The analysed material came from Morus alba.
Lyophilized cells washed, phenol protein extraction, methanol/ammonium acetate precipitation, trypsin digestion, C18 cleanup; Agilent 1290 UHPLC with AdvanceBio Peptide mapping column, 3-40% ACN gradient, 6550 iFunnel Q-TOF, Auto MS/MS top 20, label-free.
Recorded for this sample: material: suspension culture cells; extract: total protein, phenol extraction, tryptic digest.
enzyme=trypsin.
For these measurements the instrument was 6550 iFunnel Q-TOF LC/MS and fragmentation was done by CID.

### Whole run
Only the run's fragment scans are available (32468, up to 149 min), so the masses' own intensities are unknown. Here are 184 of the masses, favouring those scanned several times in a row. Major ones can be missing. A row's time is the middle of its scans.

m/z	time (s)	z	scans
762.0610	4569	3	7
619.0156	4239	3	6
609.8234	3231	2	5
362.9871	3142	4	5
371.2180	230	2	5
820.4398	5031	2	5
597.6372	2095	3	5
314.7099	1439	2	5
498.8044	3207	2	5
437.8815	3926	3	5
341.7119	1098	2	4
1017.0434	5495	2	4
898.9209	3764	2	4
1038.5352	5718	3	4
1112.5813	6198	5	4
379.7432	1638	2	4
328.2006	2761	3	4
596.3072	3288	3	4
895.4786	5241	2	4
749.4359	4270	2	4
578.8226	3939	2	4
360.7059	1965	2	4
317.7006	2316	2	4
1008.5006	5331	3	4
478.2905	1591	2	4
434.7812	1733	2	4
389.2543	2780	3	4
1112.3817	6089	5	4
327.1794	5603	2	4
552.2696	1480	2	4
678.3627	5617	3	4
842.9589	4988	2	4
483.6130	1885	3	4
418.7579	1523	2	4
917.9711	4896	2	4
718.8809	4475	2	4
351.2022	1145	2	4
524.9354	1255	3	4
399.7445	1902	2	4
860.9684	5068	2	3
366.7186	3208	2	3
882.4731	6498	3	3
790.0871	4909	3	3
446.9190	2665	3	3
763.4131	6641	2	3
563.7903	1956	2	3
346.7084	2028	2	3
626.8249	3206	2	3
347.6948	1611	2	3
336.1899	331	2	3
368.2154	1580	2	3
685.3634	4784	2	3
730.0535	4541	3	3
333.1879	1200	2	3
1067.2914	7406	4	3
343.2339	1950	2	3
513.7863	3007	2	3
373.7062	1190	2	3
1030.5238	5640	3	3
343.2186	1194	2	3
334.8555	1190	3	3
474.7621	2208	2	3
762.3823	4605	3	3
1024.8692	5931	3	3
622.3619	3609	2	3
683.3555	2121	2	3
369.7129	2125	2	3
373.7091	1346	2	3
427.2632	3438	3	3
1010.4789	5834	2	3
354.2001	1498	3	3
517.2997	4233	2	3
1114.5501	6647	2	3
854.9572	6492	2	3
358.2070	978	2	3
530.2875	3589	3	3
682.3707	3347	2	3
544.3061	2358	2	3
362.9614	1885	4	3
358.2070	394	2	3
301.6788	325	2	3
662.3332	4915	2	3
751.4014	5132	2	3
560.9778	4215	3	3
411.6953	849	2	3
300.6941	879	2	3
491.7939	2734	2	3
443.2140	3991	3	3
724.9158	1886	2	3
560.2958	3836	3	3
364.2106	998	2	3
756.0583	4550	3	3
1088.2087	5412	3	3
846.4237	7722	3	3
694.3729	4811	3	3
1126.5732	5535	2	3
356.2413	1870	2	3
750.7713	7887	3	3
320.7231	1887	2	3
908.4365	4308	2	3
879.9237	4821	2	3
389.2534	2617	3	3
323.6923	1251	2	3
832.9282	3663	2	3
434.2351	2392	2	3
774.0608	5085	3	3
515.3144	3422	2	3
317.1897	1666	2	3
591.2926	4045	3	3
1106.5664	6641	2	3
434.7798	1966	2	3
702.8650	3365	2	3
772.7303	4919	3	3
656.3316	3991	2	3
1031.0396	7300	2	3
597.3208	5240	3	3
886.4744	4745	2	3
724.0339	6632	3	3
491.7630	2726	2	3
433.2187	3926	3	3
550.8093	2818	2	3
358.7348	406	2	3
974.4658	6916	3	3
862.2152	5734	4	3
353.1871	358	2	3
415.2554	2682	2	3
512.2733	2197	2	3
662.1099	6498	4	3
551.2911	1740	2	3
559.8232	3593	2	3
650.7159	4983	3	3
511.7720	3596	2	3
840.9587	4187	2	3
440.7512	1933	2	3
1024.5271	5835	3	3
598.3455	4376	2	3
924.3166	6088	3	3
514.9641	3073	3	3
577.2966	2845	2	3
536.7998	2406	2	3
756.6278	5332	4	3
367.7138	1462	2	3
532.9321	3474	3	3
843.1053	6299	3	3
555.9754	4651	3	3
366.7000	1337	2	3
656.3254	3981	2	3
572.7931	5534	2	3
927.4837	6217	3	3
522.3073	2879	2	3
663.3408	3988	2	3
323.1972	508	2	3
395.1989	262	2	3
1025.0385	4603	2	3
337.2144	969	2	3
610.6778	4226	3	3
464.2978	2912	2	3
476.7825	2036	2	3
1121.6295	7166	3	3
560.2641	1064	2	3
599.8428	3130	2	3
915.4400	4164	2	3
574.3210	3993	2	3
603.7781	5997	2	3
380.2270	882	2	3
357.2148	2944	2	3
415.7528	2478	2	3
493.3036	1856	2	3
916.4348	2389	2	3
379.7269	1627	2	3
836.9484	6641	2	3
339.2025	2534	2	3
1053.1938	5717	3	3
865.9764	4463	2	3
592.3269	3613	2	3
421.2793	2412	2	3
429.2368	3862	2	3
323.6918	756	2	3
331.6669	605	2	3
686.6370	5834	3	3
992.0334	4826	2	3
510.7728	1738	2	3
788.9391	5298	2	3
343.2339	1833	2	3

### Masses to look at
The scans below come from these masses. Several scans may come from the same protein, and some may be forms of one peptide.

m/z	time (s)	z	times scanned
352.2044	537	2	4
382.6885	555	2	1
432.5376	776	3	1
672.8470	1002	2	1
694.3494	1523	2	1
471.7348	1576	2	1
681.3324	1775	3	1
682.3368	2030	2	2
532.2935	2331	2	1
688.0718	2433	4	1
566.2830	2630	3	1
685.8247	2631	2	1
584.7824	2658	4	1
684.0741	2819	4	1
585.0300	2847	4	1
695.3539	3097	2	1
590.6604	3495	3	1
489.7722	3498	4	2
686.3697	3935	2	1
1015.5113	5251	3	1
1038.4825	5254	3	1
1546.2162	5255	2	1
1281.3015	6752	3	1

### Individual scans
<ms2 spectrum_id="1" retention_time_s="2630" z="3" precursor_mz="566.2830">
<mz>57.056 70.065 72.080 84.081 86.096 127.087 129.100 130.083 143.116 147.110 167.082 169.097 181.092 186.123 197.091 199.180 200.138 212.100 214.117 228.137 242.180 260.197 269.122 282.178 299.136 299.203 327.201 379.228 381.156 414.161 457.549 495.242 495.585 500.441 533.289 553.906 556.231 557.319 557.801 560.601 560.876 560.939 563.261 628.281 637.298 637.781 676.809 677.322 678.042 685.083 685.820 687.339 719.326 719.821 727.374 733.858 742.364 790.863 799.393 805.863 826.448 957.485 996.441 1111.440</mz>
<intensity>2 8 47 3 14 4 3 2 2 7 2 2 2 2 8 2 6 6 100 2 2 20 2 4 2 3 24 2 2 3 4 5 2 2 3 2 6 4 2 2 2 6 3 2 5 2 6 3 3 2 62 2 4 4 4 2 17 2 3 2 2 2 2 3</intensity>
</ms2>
Ion assignments:
imm P 70.065
imm V 72.080
imm K-NH3 84.081
imm L/I 86.096
a2+ 186.123
b2-NH3+ 197.091
b2+ 214.117
y2+ 260.197
int(PNS) 299.136
a3+ 299.203
b3+ 327.201
int(PNSD) 414.161
y13+++ 457.549
y14+++ 495.242
y5+ 533.289
parent-NH3+++ 560.601
y12-H2O++ 628.281
y12++ 637.298
y13-H2O++ 676.809
y13-NH3++ 677.322
y13++ 685.820
b14++ 719.326
b14++ isotope 719.821
y7+ 727.374
y14-NH3++ 733.858
y14++ 742.364
y15-NH3++ 790.863
y15++ 799.393
y8+ 826.448
y9+ 957.485
First choice: VNLPNSDMVGHTGDIK
Match confidence: 0.99
Other candidates: none
Source protein: 2,3-bisphosphoglycerate-independent phosphoglycerate mutase (L484_022764, W9SCE4, Morus notabilis)

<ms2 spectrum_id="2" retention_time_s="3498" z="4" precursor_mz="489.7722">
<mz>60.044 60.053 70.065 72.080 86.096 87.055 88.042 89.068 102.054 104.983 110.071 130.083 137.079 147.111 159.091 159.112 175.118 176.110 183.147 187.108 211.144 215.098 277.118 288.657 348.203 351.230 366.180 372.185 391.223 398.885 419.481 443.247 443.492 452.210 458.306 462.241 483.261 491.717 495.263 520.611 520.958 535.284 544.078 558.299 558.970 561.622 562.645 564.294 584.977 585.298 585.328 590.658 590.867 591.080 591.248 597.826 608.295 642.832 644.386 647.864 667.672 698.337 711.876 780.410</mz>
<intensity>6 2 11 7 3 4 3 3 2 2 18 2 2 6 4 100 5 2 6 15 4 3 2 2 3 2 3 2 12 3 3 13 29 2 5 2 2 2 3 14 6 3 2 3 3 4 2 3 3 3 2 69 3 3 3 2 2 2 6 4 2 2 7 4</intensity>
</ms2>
Ion assignments:
a1+ 60.044
imm P 70.065
imm V 72.080
imm L/I 86.096
imm E 102.054
imm H 110.071
imm W 159.091
a2+ 159.112
y1+ 175.118
int(PL-CO) 183.147
b2+ 187.108
int(PL) 211.144
int(PLH) 348.203
y6++ 391.223
y9+++ 398.885
y4+ 458.306
y12+++ 520.611
y13+++ 558.299
b14+++ 561.622
y14+++ 590.658
y9++ 597.826
y5+ 644.386
y11++ 711.876
y12++ 780.410
First choice: SVPLHEVYLHHWALVR
Match confidence: 0.99
Other candidates: none
Source protein: Stress up-regulated Nod 19 protein (L484_011611, W9RZ49, Morus notabilis)

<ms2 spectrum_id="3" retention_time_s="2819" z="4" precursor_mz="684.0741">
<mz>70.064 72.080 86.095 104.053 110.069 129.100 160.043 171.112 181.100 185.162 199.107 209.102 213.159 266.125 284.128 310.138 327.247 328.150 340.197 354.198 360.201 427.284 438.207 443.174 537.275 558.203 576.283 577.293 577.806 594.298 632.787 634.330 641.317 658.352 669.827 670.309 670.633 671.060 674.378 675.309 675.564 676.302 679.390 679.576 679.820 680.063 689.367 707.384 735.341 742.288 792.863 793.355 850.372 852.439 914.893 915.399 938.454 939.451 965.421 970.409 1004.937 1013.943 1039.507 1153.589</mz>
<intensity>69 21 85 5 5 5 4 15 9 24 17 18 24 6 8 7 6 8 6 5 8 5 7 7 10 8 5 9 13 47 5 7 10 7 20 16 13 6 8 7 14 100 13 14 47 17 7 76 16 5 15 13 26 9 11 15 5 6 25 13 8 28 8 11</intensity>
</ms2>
Ion assignments:
imm P 70.064
imm V 72.080
imm L/I 86.095
imm M 104.053
imm H 110.069
int(AV) 171.112
int(PT) 199.107
b2+ 209.102
b3+ 266.125
int(PTE-H2O) 310.138
int(PTE) 328.150
b8++ 354.198
y4+ 360.201
b5+ 438.207
int(PTED) 443.174
b6+ 537.275
int(PTEDD) 558.203
b7-H2O+ 576.283
b7+ 594.298
b13++ 632.787
y13++ 641.317
y7+ 658.352
y14++ 669.827
y20+++ 676.302
a8+ 679.390
parent-H2O++++ 679.576
parent-NH3++++ 679.820
b8-H2O+ 689.367
b8+ 707.384
y15++ 735.341
y16++ 792.863
y17++ 850.372
y9+ 852.439
y18++ 914.893
y18++ isotope 915.399
y19++ 965.421
y20-H2O++ 1004.937
y20++ 1013.943
First choice: AHGTAVGLPTEDDMGNSEVGHNALGAGR
Match confidence: 0.99
Other candidates: none
Source protein: 2,3-bisphosphoglycerate-independent phosphoglycerate mutase (L484_022764, W9SCE4, Morus notabilis)

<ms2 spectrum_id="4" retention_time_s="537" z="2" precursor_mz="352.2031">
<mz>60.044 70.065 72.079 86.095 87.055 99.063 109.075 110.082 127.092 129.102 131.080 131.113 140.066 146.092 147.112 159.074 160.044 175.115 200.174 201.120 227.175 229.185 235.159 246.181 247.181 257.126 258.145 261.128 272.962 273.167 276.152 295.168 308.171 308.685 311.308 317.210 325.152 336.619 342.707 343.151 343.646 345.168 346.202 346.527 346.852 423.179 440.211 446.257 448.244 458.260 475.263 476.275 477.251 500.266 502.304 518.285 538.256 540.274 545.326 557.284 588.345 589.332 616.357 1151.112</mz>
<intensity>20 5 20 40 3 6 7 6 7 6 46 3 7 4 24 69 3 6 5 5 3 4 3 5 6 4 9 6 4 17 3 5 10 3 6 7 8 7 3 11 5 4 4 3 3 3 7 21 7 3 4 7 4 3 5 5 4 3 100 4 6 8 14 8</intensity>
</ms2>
Ion assignments:
a1+ 60.044
imm V 72.079
y1-H2O+ 129.102
a2+ 131.080
y1+ 147.112
b2+ 159.074
y2+ 246.181
b3+ 258.145
y5++ 273.167
y6++ 308.685
y3+ 317.210
b5-H2O+ 440.211
y4+ 446.257
y5+ 545.326
b6+ 557.284
y6+ 616.357
First choice: SAVEAVK
Match confidence: 0.90
Other candidates: none
Source protein: 2,3-bisphosphoglycerate-independent phosphoglycerate mutase (L484_022764, W9SCE4, Morus notabilis)

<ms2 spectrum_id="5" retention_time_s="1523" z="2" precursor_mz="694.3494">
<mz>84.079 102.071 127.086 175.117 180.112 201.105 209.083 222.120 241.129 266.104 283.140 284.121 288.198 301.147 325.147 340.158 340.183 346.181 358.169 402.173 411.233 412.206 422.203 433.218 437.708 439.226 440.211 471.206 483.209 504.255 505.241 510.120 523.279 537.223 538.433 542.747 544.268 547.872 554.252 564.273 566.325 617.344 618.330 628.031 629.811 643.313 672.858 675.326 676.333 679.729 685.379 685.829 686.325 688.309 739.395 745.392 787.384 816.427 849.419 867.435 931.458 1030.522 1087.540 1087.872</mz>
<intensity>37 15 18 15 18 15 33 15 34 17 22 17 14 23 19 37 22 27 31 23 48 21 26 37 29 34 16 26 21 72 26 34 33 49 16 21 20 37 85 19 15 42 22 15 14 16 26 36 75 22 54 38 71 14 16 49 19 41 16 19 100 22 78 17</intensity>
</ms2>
Ion assignments:
y1+ 175.117
b2-H2O+ 283.140
b2-NH3+ 284.121
b2+ 301.147
b3-H2O+ 340.158
y4+ 346.181
b3+ 358.169
y5+ 433.218
b4-H2O+ 439.226
b4-NH3+ 440.211
y6+ 504.255
y12++ 544.268
b5-H2O+ 554.252
y7+ 617.344
b6+ 643.313
parent-NH3++ 685.829
y8+ 745.392
y9+ 816.427
b8-NH3+ 867.435
y10+ 931.458
y11+ 1030.522
y12+ 1087.540
First choice: EK(+43.01)GVDAQIASGGGR
Match confidence: 0.75
Other candidates: (+43.01)-EKGVDAQIASGGGR (prob. 0.10)
Localization is not certain.
Source protein: 2,3-bisphosphoglycerate-independent phosphoglycerate mutase (L484_022764, W9SCE4, Morus notabilis)

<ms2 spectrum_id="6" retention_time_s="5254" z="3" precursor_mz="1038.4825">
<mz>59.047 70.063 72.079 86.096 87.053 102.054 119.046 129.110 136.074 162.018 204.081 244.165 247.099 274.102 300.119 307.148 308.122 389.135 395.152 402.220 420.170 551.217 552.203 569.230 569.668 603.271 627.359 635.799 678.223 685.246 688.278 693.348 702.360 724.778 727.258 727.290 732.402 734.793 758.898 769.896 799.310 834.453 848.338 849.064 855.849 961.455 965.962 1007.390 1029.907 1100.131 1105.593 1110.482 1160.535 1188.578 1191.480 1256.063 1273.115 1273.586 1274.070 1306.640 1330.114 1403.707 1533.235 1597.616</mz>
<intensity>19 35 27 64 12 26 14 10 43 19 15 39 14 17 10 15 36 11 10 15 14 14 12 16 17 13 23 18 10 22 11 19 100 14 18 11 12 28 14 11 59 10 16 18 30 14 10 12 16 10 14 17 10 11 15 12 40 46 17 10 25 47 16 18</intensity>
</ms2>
Ion assignments:
imm P 70.063
imm V 72.079
imm L/I 86.096
imm E 102.054
imm Y 136.074
y2+ 244.165
int(DTG) 274.102
int(PSD) 300.119
b3+ 308.122
b5-H2O+ 551.217
b5-NH3+ 552.203
b5+ 569.230
y13-H2O++ 693.348
y13++ 702.360
y6+ 732.402
y14++ 758.898
y22++ 1273.115
y12+ 1306.640
y23++ 1330.114
y13+ 1403.707
b13+ 1597.616
First choice: SGYFNPEMEEYVEIPSDTGITFNVQPK, carrying a sodium ion in place of a proton (+21.982 Da) at an undetermined site
Match confidence: 0.40
Other candidates: something else (prob. 0.60)
Source protein: 2,3-bisphosphoglycerate-independent phosphoglycerate mutase (L484_022764, W9SCE4, Morus notabilis), if the peptide is right

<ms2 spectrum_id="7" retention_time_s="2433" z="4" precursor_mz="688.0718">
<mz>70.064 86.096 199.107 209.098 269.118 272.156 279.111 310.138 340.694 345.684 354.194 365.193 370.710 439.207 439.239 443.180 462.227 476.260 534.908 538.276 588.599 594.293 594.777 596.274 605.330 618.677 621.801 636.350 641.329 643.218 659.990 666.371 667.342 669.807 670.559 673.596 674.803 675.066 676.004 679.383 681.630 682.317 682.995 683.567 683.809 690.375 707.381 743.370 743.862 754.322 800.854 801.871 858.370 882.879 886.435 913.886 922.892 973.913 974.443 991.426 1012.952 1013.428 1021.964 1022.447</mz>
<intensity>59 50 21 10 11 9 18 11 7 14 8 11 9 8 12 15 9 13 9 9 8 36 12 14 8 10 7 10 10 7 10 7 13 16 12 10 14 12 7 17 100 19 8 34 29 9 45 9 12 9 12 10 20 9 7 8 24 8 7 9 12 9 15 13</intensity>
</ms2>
Against scan 3, this peptide measures about 15.99 Da heavier. Shared peaks include scan 3's b7+, b8+ and b8++. Shifted by that mass, divided by the ion's charge: scan 3's y16++ to 800.854, y17++ to 858.370, y18++ to 922.892, y20+++ to 681.630.
Ion assignments:
imm P 70.064
imm L/I 86.096
int(PT) 199.107
b8++ 354.194
y10++ 476.260
b7+ 594.293
a8+ 679.383
y20+++ 681.630
parent-H2O++++ 683.567
parent-NH3++++ 683.809
b8+ 707.381
y16++ 800.854
y17++ 858.370
y18-H2O++ 913.886
y18++ 922.892
y20-H2O++ 1012.952
y20-NH3++ 1013.428
First choice: AHGTAVGLPTEDDM(+15.99)GNSEVGHNALGAGR
Match confidence: 0.90
Other candidates: none
Source protein: 2,3-bisphosphoglycerate-independent phosphoglycerate mutase (L484_022764, W9SCE4, Morus notabilis)

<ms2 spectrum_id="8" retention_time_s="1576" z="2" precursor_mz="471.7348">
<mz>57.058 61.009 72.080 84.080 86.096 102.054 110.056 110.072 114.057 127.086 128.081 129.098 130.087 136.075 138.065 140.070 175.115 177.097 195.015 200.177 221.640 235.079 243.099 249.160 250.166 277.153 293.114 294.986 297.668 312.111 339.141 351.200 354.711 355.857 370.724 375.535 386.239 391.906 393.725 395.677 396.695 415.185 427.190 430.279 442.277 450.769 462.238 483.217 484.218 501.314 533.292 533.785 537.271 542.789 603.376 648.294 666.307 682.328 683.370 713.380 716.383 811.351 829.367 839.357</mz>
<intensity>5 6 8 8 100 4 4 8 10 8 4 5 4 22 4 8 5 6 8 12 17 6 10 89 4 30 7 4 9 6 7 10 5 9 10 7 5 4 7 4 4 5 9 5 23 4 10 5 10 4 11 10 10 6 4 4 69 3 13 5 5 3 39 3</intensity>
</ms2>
Ion assignments:
imm K-NH3 84.080
imm L/I 86.096
imm E 102.054
y1-NH3+ 130.087
imm Y 136.075
a2+ 249.160
b2+ 277.153
y3+ 351.200
y7++ 415.185
y4-H2O+ 462.238
y6-H2O+ 648.294
y6+ 666.307
y7-H2O+ 811.351
y7+ 829.367
First choice: IYEGEGFK
Match confidence: 0.95
Other candidates: none
Source protein: 2,3-bisphosphoglycerate-independent phosphoglycerate mutase (L484_022764, W9SCE4, Morus notabilis)

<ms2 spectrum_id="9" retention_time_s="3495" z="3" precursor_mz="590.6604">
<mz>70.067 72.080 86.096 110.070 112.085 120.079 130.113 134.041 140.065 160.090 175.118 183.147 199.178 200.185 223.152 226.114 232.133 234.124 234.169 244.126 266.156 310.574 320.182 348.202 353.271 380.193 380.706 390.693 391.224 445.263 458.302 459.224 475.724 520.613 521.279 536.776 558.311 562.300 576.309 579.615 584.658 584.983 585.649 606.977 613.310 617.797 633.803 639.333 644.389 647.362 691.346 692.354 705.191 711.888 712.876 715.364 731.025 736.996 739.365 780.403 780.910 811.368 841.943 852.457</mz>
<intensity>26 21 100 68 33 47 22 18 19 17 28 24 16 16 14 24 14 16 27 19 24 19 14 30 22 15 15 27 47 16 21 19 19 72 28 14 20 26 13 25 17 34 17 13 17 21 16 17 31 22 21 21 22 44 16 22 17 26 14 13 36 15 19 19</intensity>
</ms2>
Relative to scan 2, the neutral mass is about 186.10 Da lighter. Shared peaks include scan 2's y1+, y4+, y5+, y6++, y11++, y12++ and y12+++.
Ion assignments:
imm P 70.067
imm V 72.080
imm L/I 86.096
imm H 110.070
imm R-NH3 112.085
y1+ 175.118
a2+ 183.147
b3+ 348.202
int(LHE) 380.193
y6++ 391.224
y4+ 458.302
b4-H2O+ 459.224
y12+++ 520.613
b5-H2O+ 558.311
b5+ 576.309
parent-H2O+++ 584.658
parent-NH3+++ 584.983
y5+ 644.389
y10++ 647.362
b11++ 692.354
y11++ 711.888
b6+ 739.365
y12++ 780.403
b7+ 852.457
First choice: PLHEVYLHHWALVR
Match confidence: 0.99
Other candidates: none
Source protein: Stress up-regulated Nod 19 protein (L484_011611, W9RZ49, Morus notabilis)

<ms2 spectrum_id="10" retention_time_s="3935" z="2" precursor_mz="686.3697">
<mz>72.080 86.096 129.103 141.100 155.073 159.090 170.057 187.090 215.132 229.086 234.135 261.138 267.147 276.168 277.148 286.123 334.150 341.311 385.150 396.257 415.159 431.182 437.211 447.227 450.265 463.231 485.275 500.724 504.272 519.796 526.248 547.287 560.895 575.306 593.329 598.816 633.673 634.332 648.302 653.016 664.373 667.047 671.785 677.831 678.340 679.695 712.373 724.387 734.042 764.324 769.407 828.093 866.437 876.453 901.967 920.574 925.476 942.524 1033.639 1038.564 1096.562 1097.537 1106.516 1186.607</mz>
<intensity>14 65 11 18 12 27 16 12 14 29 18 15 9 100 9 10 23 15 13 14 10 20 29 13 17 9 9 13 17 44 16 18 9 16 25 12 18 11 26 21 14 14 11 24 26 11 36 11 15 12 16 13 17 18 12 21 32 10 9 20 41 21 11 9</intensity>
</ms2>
Ion assignments:
imm V 72.080
imm L/I 86.096
imm W 159.090
y2+ 276.168
b2+ 334.150
int(HAID) 437.211
y4+ 504.272
y9++ 519.796
y5+ 575.306
y10++ 593.329
y6+ 712.373
y8+ 925.476
y9+ 1038.564
b9+ 1096.562
First choice: WFLNVHAIDTR
Match confidence: 0.90
Other candidates: none
Source protein: Stress up-regulated Nod 19 protein (L484_011611, W9RZ49, Morus notabilis)

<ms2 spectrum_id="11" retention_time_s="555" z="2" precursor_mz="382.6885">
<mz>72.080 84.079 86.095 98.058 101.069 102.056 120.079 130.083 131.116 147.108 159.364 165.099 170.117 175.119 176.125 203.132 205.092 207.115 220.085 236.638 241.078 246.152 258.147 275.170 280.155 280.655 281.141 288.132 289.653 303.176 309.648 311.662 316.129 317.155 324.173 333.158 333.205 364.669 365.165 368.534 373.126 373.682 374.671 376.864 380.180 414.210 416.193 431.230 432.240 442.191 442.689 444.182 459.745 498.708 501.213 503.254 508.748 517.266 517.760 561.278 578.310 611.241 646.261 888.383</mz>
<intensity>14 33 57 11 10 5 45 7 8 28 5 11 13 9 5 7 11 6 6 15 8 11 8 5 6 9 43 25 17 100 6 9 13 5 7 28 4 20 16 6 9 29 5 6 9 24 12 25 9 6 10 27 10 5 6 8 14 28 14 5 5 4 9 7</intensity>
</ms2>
Ion assignments:
imm Q 101.069
a1+ 102.056
imm F 120.079
y1+ 175.119
y2+ 246.152
y5-NH3++ 281.141
y5++ 289.653
y3+ 303.176
y6-NH3++ 309.648
b3-H2O+ 316.129
parent-H2O++ 373.682
y4-NH3+ 414.210
y4+ 431.230
b4-H2O+ 444.182
b5-H2O+ 501.213
y5-NH3+ 561.278
y5+ 578.310
First choice: EGFQGAR
Match confidence: 0.95
Other candidates: none
Source protein: Stress up-regulated Nod 19 protein (L484_011611, W9RZ49, Morus notabilis)

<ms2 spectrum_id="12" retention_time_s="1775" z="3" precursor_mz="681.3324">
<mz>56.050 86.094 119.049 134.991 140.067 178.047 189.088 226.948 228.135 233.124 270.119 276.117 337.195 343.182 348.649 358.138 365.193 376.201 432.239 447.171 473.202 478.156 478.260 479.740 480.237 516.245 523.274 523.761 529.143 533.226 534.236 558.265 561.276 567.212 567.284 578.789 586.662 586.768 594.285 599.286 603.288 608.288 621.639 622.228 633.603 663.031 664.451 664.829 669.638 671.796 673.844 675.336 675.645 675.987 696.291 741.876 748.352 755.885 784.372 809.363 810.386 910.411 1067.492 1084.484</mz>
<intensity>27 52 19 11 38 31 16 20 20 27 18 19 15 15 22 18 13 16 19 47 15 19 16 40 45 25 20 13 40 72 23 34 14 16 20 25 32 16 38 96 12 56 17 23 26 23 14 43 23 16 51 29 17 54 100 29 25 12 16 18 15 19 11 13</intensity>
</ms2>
Ion assignments:
imm L/I 86.094
int(ST) 189.088
b3+ 228.135
int(SST) 276.117
a4+ 337.195
y6++ 348.649
b4+ 365.193
b10++ 479.740
y5+ 533.226
y10-NH3++ 534.236
b12-NH3++ 558.265
y11++ 599.286
b13-H2O++ 608.288
b14-H2O++ 664.829
b14++ 673.844
parent-H2O+++ 675.336
parent-NH3+++ 675.645
y6+ 696.291
y7+ 809.363
y8+ 910.411
y10+ 1084.484
First choice: GVAHQHTGGLSSTLYGEDGR
Match confidence: 0.60
Other candidates: GVAHQHTGGISSTLYGEDGR (prob. 0.25); something else (prob. 0.15)
Leucine and isoleucine cannot be told apart here.
Source protein: Stress up-regulated Nod 19 protein (L484_011611, W9RZ49, Morus notabilis)

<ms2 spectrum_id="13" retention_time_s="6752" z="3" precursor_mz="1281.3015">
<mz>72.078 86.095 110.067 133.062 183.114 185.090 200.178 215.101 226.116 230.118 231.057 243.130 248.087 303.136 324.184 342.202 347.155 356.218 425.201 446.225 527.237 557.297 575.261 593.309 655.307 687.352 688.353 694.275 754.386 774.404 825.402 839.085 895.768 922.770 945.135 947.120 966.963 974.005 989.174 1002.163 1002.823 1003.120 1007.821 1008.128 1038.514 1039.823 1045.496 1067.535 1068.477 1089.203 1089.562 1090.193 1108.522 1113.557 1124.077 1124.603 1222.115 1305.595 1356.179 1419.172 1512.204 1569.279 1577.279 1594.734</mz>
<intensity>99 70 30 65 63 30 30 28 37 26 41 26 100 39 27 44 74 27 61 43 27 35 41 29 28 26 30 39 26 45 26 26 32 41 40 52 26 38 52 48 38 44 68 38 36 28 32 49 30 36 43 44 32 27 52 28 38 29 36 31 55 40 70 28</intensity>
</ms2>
Ion assignments:
imm V 72.078
imm L/I 86.095
y1+ 133.062
y2-NH3+ 231.057
y2+ 248.087
int(IEV) 342.202
y3+ 347.155
int(LIE) 356.218
y4+ 446.225
b5+ 527.237
y5+ 575.261
y6+ 688.353
b8+ 754.386
b9+ 825.402
b11+ 1038.514
b28++ 1419.172
y14+ 1594.734
First choice: SDVPQGGLANVAATVMNLHGLEAPSN(+0.98)YETTLIEVVDN selected as M+2
Match confidence: 0.50
Other candidates: SDVPQGGLANVAATVMNLHGLEAPSNYETTLIEVVDN selected as M+3 (prob. 0.25); SDVPQGGLANVAATVMN(+0.98)LHGLEAPSNYETTLIEVVDN selected as M+2 (prob. 0.15)
Either deamidation, or the instrument picked a heavier isotope.
Source protein: 2,3-bisphosphoglycerate-independent phosphoglycerate mutase (L484_022764, W9SCE4, Morus notabilis)

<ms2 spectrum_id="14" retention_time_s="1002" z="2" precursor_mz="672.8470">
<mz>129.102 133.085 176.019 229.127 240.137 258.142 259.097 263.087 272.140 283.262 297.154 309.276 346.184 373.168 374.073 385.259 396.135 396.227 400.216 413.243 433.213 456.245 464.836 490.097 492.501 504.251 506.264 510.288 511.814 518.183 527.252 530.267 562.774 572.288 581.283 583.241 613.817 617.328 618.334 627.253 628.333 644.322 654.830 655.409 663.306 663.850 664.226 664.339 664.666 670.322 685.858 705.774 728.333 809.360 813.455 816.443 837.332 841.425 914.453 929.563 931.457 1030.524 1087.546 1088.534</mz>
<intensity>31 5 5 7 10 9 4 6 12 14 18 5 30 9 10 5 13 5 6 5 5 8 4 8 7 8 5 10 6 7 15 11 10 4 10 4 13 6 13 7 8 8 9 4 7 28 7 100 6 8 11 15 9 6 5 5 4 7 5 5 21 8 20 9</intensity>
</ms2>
Ion assignments:
b2-H2O+ 240.137
b2+ 258.142
y3-NH3+ 272.140
b3-H2O+ 297.154
y4+ 346.184
b4-H2O+ 396.227
int(KGVD) 400.216
y5+ 433.213
y6+ 504.251
y7+ 617.328
parent-H2O++ 663.850
parent-NH3++ 664.339
y9+ 816.443
y10+ 931.457
y11+ 1030.524
y12+ 1087.546
First choice: EKGVDAQIASGGGR
Match confidence: 0.99
Other candidates: none
Source protein: 2,3-bisphosphoglycerate-independent phosphoglycerate mutase (L484_022764, W9SCE4, Morus notabilis)

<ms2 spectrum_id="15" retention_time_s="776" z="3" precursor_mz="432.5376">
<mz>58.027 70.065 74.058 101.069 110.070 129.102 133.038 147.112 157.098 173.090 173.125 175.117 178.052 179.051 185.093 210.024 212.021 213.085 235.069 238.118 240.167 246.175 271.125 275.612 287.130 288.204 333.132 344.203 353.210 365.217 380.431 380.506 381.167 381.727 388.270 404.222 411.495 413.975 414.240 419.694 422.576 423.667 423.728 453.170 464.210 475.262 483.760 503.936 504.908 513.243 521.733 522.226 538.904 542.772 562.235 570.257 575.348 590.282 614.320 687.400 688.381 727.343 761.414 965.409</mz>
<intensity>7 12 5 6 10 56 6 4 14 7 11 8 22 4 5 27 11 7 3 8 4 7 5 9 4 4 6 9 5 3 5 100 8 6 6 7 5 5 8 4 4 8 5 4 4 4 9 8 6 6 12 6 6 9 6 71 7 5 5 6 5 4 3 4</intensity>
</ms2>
Ion assignments:
imm P 70.065
imm T 74.058
imm Q 101.069
imm H 110.070
a2+ 129.102
b2+ 157.098
y1+ 175.117
y5-NH3++ 287.130
y10+++ 380.506
y3+ 404.222
y7-H2O++ 419.694
int(DAEH) 453.170
y8++ 464.210
y4+ 475.262
y9++ 521.733
y10++ 570.257
y5+ 590.282
y6+ 727.343
First choice: GVPDAEHDATQR
Match confidence: 0.99
Other candidates: none
Source protein: Stress up-regulated Nod 19 protein (L484_011611, W9RZ49, Morus notabilis)

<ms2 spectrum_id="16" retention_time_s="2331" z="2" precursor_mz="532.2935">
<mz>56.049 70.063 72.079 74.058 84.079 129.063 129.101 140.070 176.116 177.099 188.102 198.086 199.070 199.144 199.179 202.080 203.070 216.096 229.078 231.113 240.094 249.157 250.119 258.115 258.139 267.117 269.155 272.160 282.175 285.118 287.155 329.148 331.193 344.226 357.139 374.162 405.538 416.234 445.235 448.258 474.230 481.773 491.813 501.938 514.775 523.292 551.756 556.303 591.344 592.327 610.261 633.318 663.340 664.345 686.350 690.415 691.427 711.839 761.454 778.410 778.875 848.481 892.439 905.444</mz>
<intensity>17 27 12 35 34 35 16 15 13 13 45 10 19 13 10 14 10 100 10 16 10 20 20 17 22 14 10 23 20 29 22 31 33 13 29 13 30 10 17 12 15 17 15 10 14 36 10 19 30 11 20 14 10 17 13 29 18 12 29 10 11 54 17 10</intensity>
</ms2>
Ion assignments:
imm P 70.063
imm V 72.079
a1+ 74.058
imm K-NH3 84.079
y1-H2O+ 129.101
a2+ 188.102
b2-H2O+ 198.086
b2-NH3+ 199.070
int(NS) 202.080
b2+ 216.096
b3-H2O+ 285.118
y3+ 331.193
b4-NH3+ 357.139
b4+ 374.162
y8-NH3++ 416.234
y9++ 481.773
parent-H2O++ 523.292
y5+ 591.344
y6+ 690.415
y7+ 761.454
y8+ 848.481
First choice: TNSAVFLSPK
Match confidence: 0.99
Other candidates: none
Source protein: a variant or close relative of Stress up-regulated Nod 19 protein (L484_011611, W9RZ49, Morus notabilis)

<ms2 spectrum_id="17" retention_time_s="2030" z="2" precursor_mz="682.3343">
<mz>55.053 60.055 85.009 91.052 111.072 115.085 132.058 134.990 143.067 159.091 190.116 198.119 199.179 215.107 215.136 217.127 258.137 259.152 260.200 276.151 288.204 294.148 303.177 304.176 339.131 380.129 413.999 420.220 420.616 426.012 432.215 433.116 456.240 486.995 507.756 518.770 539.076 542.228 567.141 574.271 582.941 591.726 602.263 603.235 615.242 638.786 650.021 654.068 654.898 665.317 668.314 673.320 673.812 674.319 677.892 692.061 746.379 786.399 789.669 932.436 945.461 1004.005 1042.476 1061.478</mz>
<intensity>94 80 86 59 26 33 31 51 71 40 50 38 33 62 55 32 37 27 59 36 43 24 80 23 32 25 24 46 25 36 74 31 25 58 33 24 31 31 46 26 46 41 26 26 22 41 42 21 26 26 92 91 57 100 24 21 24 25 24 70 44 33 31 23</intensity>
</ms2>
Ion assignments:
y3+ 303.177
b2+ 304.176
y4+ 432.215
b5-NH3+ 602.263
parent-H2O++ 673.320
parent-NH3++ 673.812
b8+ 932.436
y9+ 945.461
y10-H2O+ 1042.476
b9+ 1061.478
First choice: RFDAEVVDEAGR
Match confidence: 0.90
Other candidates: none
Source protein: Stress up-regulated Nod 19 protein (L484_011611, W9RZ49, Morus notabilis)

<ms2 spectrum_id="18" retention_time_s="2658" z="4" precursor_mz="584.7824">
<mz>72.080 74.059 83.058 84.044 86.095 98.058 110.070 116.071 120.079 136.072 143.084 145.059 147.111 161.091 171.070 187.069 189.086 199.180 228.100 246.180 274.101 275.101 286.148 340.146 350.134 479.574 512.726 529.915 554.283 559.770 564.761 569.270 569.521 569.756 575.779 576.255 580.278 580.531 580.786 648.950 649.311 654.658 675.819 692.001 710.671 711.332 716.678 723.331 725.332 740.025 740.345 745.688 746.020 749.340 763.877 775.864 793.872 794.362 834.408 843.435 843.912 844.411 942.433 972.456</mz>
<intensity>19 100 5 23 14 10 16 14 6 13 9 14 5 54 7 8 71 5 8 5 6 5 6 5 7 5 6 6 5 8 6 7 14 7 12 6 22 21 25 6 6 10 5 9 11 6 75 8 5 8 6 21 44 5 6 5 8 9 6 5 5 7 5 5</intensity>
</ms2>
Ion assignments:
imm V 72.080
y1++ 74.059
imm E-H2O 84.044
imm L/I 86.095
imm H 110.070
imm F 120.079
int(SG) 145.059
y1+ 147.111
a2+ 161.091
int(GE) 187.069
b2+ 189.086
b3-H2O+ 228.100
y2+ 246.180
int(SGE) 274.101
int(GEY) 350.134
parent-H2O++++ 580.278
parent-NH3++++ 580.531
parent-NH3++++ isotope 580.786
y17+++ 654.658
y19+++ 716.678
y6+ 723.331
y13++ 725.332
y20+++ 745.688
y20+++ isotope 746.020
y14++ 793.872
y7+ 794.362
y15-H2O++ 834.408
y17-H2O++ 972.456
First choice: TSGEYLVHNGVHTFAC(+57.02)SETVK
Match confidence: 0.90
Other candidates: none
Source protein: 2,3-bisphosphoglycerate-independent phosphoglycerate mutase (L484_022764, W9SCE4, Morus notabilis)

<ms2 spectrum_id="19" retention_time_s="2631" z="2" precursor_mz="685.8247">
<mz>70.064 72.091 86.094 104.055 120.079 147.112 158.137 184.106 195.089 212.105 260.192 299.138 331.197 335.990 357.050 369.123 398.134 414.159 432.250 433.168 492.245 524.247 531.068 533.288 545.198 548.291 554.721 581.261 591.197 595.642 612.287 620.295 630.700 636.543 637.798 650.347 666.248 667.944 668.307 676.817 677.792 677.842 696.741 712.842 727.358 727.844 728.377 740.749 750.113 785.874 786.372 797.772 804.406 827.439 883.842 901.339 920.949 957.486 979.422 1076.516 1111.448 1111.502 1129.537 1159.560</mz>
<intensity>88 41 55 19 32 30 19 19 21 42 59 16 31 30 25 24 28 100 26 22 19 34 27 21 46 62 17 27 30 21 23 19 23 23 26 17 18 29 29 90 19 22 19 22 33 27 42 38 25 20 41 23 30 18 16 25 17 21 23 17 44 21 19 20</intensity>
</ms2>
Ion assignments:
imm P 70.064
imm L/I 86.094
imm M 104.055
y1+ 147.112
a2+ 184.106
b2+ 212.105
b3+ 299.138
b4+ 414.159
y4+ 432.250
y5+ 533.288
b5+ 545.198
parent-H2O++ 676.817
y9+ 957.486
b11+ 1111.448
y11+ 1159.560
First choice: PNSDMVGHTGDIK
Match confidence: 0.99
Other candidates: none
Source protein: 2,3-bisphosphoglycerate-independent phosphoglycerate mutase (L484_022764, W9SCE4, Morus notabilis)

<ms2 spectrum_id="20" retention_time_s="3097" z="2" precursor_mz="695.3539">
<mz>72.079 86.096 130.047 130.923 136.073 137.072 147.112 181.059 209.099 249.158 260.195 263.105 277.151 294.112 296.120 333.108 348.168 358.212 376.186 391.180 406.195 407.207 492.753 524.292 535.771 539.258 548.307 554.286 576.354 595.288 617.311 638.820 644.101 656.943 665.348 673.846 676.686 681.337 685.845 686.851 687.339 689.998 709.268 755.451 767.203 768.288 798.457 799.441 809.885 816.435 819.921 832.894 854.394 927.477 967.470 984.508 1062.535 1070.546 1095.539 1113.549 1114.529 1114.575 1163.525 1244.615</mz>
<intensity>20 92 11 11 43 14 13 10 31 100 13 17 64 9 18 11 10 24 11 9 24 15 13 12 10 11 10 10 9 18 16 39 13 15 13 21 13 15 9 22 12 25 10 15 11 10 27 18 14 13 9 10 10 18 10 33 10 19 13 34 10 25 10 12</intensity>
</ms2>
Compared with scan 8, the neutral mass is about 447.24 Da heavier. Recurring here: scan 8's b2+. Moved by the same mass: that scan's y3+ to 798.457 (y6+ here), y6+ to 1113.549 (y9+ here).
Ion assignments:
imm L/I 86.096
imm Y 136.073
y1+ 147.112
a2+ 249.158
y2+ 260.195
b2+ 277.151
b3+ 406.195
y8++ 492.753
int(GFK(+43.01)Y) 539.258
y10++ 638.820
parent-NH3++ 686.851
y6+ 798.457
y7+ 927.477
b8+ 967.470
y8+ 984.508
y9-H2O+ 1095.539
y9+ 1113.549
First choice: IYEGEGFK(+43.01)YIK
Match confidence: 0.80
Other candidates: something else (prob. 0.20)
Source protein: 2,3-bisphosphoglycerate-independent phosphoglycerate mutase (L484_022764, W9SCE4, Morus notabilis), if the peptide is right

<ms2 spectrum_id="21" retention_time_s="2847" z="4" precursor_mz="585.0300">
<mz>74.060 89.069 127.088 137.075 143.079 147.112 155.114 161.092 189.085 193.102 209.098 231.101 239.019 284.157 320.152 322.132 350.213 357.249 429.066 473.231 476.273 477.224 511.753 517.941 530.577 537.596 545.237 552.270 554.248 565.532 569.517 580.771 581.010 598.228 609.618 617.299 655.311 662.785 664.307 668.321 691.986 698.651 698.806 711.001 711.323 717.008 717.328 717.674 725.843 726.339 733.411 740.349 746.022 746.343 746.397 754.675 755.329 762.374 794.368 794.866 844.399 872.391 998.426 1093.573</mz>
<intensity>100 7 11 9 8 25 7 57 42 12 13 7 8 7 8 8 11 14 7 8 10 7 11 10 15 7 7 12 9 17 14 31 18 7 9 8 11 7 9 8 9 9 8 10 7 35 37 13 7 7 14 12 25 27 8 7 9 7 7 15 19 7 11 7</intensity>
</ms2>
Ion assignments: none made
First choice: no peptide assigned

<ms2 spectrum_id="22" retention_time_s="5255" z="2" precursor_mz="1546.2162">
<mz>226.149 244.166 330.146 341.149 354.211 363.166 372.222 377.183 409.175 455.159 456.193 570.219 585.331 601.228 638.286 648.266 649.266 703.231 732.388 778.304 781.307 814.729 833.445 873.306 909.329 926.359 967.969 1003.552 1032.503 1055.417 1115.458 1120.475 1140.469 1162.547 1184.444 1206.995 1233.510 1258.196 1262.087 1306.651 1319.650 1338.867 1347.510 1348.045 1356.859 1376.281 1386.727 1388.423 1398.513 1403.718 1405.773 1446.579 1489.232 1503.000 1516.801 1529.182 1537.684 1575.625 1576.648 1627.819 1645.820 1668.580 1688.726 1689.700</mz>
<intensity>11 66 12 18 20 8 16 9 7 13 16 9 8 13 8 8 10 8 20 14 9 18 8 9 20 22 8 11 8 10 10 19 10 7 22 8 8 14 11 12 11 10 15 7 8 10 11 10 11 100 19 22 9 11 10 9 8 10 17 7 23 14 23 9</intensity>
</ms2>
Ion assignments:
y2+ 244.166
y3-H2O+ 354.211
int(TFN) 363.166
y3+ 372.222
y5+ 585.331
b6-H2O+ 648.266
b6-NH3+ 649.266
y6+ 732.388
b7-NH3+ 778.304
y7+ 833.445
b8-NH3+ 909.329
b8+ 926.359
y9+ 1003.552
b9+ 1055.417
b10+ 1184.444
y22++ 1262.087
y12+ 1306.651
b11+ 1347.510
y13+ 1403.718
b12+ 1446.579
y14+ 1516.801
parent-NH3++ 1537.684
b13+ 1575.625
y15-H2O+ 1627.819
y15+ 1645.820
b14+ 1688.726
First choice: SGYFNPEMEEYVEIPSDTGITFNVQPK
Match confidence: 0.99
Other candidates: none
Source protein: 2,3-bisphosphoglycerate-independent phosphoglycerate mutase (L484_022764, W9SCE4, Morus notabilis)

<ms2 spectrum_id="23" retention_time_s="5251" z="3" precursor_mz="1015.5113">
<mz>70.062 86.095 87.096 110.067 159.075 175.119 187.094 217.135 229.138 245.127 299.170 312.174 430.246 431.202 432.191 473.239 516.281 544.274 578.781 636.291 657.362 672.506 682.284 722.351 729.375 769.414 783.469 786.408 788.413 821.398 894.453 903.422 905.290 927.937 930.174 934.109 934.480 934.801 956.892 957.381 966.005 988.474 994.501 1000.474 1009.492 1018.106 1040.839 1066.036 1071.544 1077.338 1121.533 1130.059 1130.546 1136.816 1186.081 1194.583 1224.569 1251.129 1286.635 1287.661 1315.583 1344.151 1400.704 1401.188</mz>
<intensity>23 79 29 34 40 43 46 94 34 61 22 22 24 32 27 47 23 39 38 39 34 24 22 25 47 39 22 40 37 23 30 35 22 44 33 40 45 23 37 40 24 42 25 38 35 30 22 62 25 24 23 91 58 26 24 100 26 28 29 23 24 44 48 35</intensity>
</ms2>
Ion assignments:
imm L/I 86.095
y1+ 175.119
a2+ 217.135
b2+ 245.127
b4+ 473.239
a5+ 516.281
b5+ 544.274
y10++ 578.781
y11++ 636.291
b6+ 657.362
b7+ 786.408
y15++ 821.398
parent-H2O+++ 1009.492
y20++ 1066.036
y21-NH3++ 1121.533
y21++ 1130.059
y22-NH3++ 1186.081
y22++ 1194.583
y23++ 1251.129
y24++ 1286.635
y25++ 1344.151
y26++ 1400.704
First choice: MILDAIEQVGGIYVVTADHGNAEDMVKR
Match confidence: 0.90
Other candidates: none
Source protein: 2,3-bisphosphoglycerate-independent phosphoglycerate mutase (L484_022764, W9SCE4, Morus notabilis)

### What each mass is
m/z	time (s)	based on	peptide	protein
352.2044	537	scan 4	SAVEAVK	2,3-bisphosphoglycerate-independent phosphoglycerate mutase (W9SCE4)
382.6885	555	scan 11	EGFQGAR	Stress up-regulated Nod 19 protein (W9RZ49)
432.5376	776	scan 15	GVPDAEHDATQR	Stress up-regulated Nod 19 protein (W9RZ49)
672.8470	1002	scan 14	EKGVDAQIASGGGR	2,3-bisphosphoglycerate-independent phosphoglycerate mutase (W9SCE4)
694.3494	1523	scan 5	EK(+43.01)GVDAQIASGGGR (site uncertain)	2,3-bisphosphoglycerate-independent phosphoglycerate mutase (W9SCE4)
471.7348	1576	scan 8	IYEGEGFK	2,3-bisphosphoglycerate-independent phosphoglycerate mutase (W9SCE4)
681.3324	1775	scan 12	GVAHQHTGGLSSTLYGEDGR (I or L uncertain)	Stress up-regulated Nod 19 protein (W9RZ49)
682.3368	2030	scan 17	RFDAEVVDEAGR	Stress up-regulated Nod 19 protein (W9RZ49)
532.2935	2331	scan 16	TNSAVFLSPK	a variant or close relative of Stress up-regulated Nod 19 protein (W9RZ49)
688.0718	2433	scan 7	AHGTAVGLPTEDDM(+15.99)GNSEVGHNALGAGR	2,3-bisphosphoglycerate-independent phosphoglycerate mutase (W9SCE4)
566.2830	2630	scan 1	VNLPNSDMVGHTGDIK	2,3-bisphosphoglycerate-independent phosphoglycerate mutase (W9SCE4)
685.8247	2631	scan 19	PNSDMVGHTGDIK	2,3-bisphosphoglycerate-independent phosphoglycerate mutase (W9SCE4)
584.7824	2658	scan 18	TSGEYLVHNGVHTFAC(+57.02)SETVK	2,3-bisphosphoglycerate-independent phosphoglycerate mutase (W9SCE4)
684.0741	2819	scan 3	AHGTAVGLPTEDDMGNSEVGHNALGAGR	2,3-bisphosphoglycerate-independent phosphoglycerate mutase (W9SCE4)
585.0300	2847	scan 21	no label	-
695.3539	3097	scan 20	IYEGEGFK(+43.01)YIK (uncertain)	2,3-bisphosphoglycerate-independent phosphoglycerate mutase (W9SCE4), if the peptide is right
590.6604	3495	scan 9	PLHEVYLHHWALVR	Stress up-regulated Nod 19 protein (W9RZ49)
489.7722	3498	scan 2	SVPLHEVYLHHWALVR	Stress up-regulated Nod 19 protein (W9RZ49)
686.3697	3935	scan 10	WFLNVHAIDTR	Stress up-regulated Nod 19 protein (W9RZ49)
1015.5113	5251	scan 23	MILDAIEQVGGIYVVTADHGNAEDMVKR	2,3-bisphosphoglycerate-independent phosphoglycerate mutase (W9SCE4)
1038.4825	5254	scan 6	SGYFNPEMEEYVEIPSDTGITFNVQPK + a sodium ion in place of a proton (+21.982 Da) (site open) (only a guess)	2,3-bisphosphoglycerate-independent phosphoglycerate mutase (W9SCE4), if the peptide is right
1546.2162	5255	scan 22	SGYFNPEMEEYVEIPSDTGITFNVQPK	2,3-bisphosphoglycerate-independent phosphoglycerate mutase (W9SCE4)
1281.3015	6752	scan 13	SDVPQGGLANVAATVMNLHGLEAPSN(+0.98)YETTLIEVVDN selected as M+2 (uncertain)	2,3-bisphosphoglycerate-independent phosphoglycerate mutase (W9SCE4)

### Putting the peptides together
- Scans 1, 3, 4, 5, 7, 8, 13, 14, 18, 19, 22 and 23: 10 peptides of 2,3-bisphosphoglycerate-independent phosphoglycerate mutase (L484_022764, W9SCE4, Morus notabilis). These scans cover residues 65-92, 110-117, 193-206, 239-245, 341-361, 374-400, 424-439, 454-481 and 523-559 of its 559 residues. Scans 6 and 20 may belong here too.
- Scans 2, 9, 10, 11, 12, 15, 16 and 17: 8 peptides of Stress up-regulated Nod 19 protein (L484_011611, W9RZ49, Morus notabilis) or of its close relatives.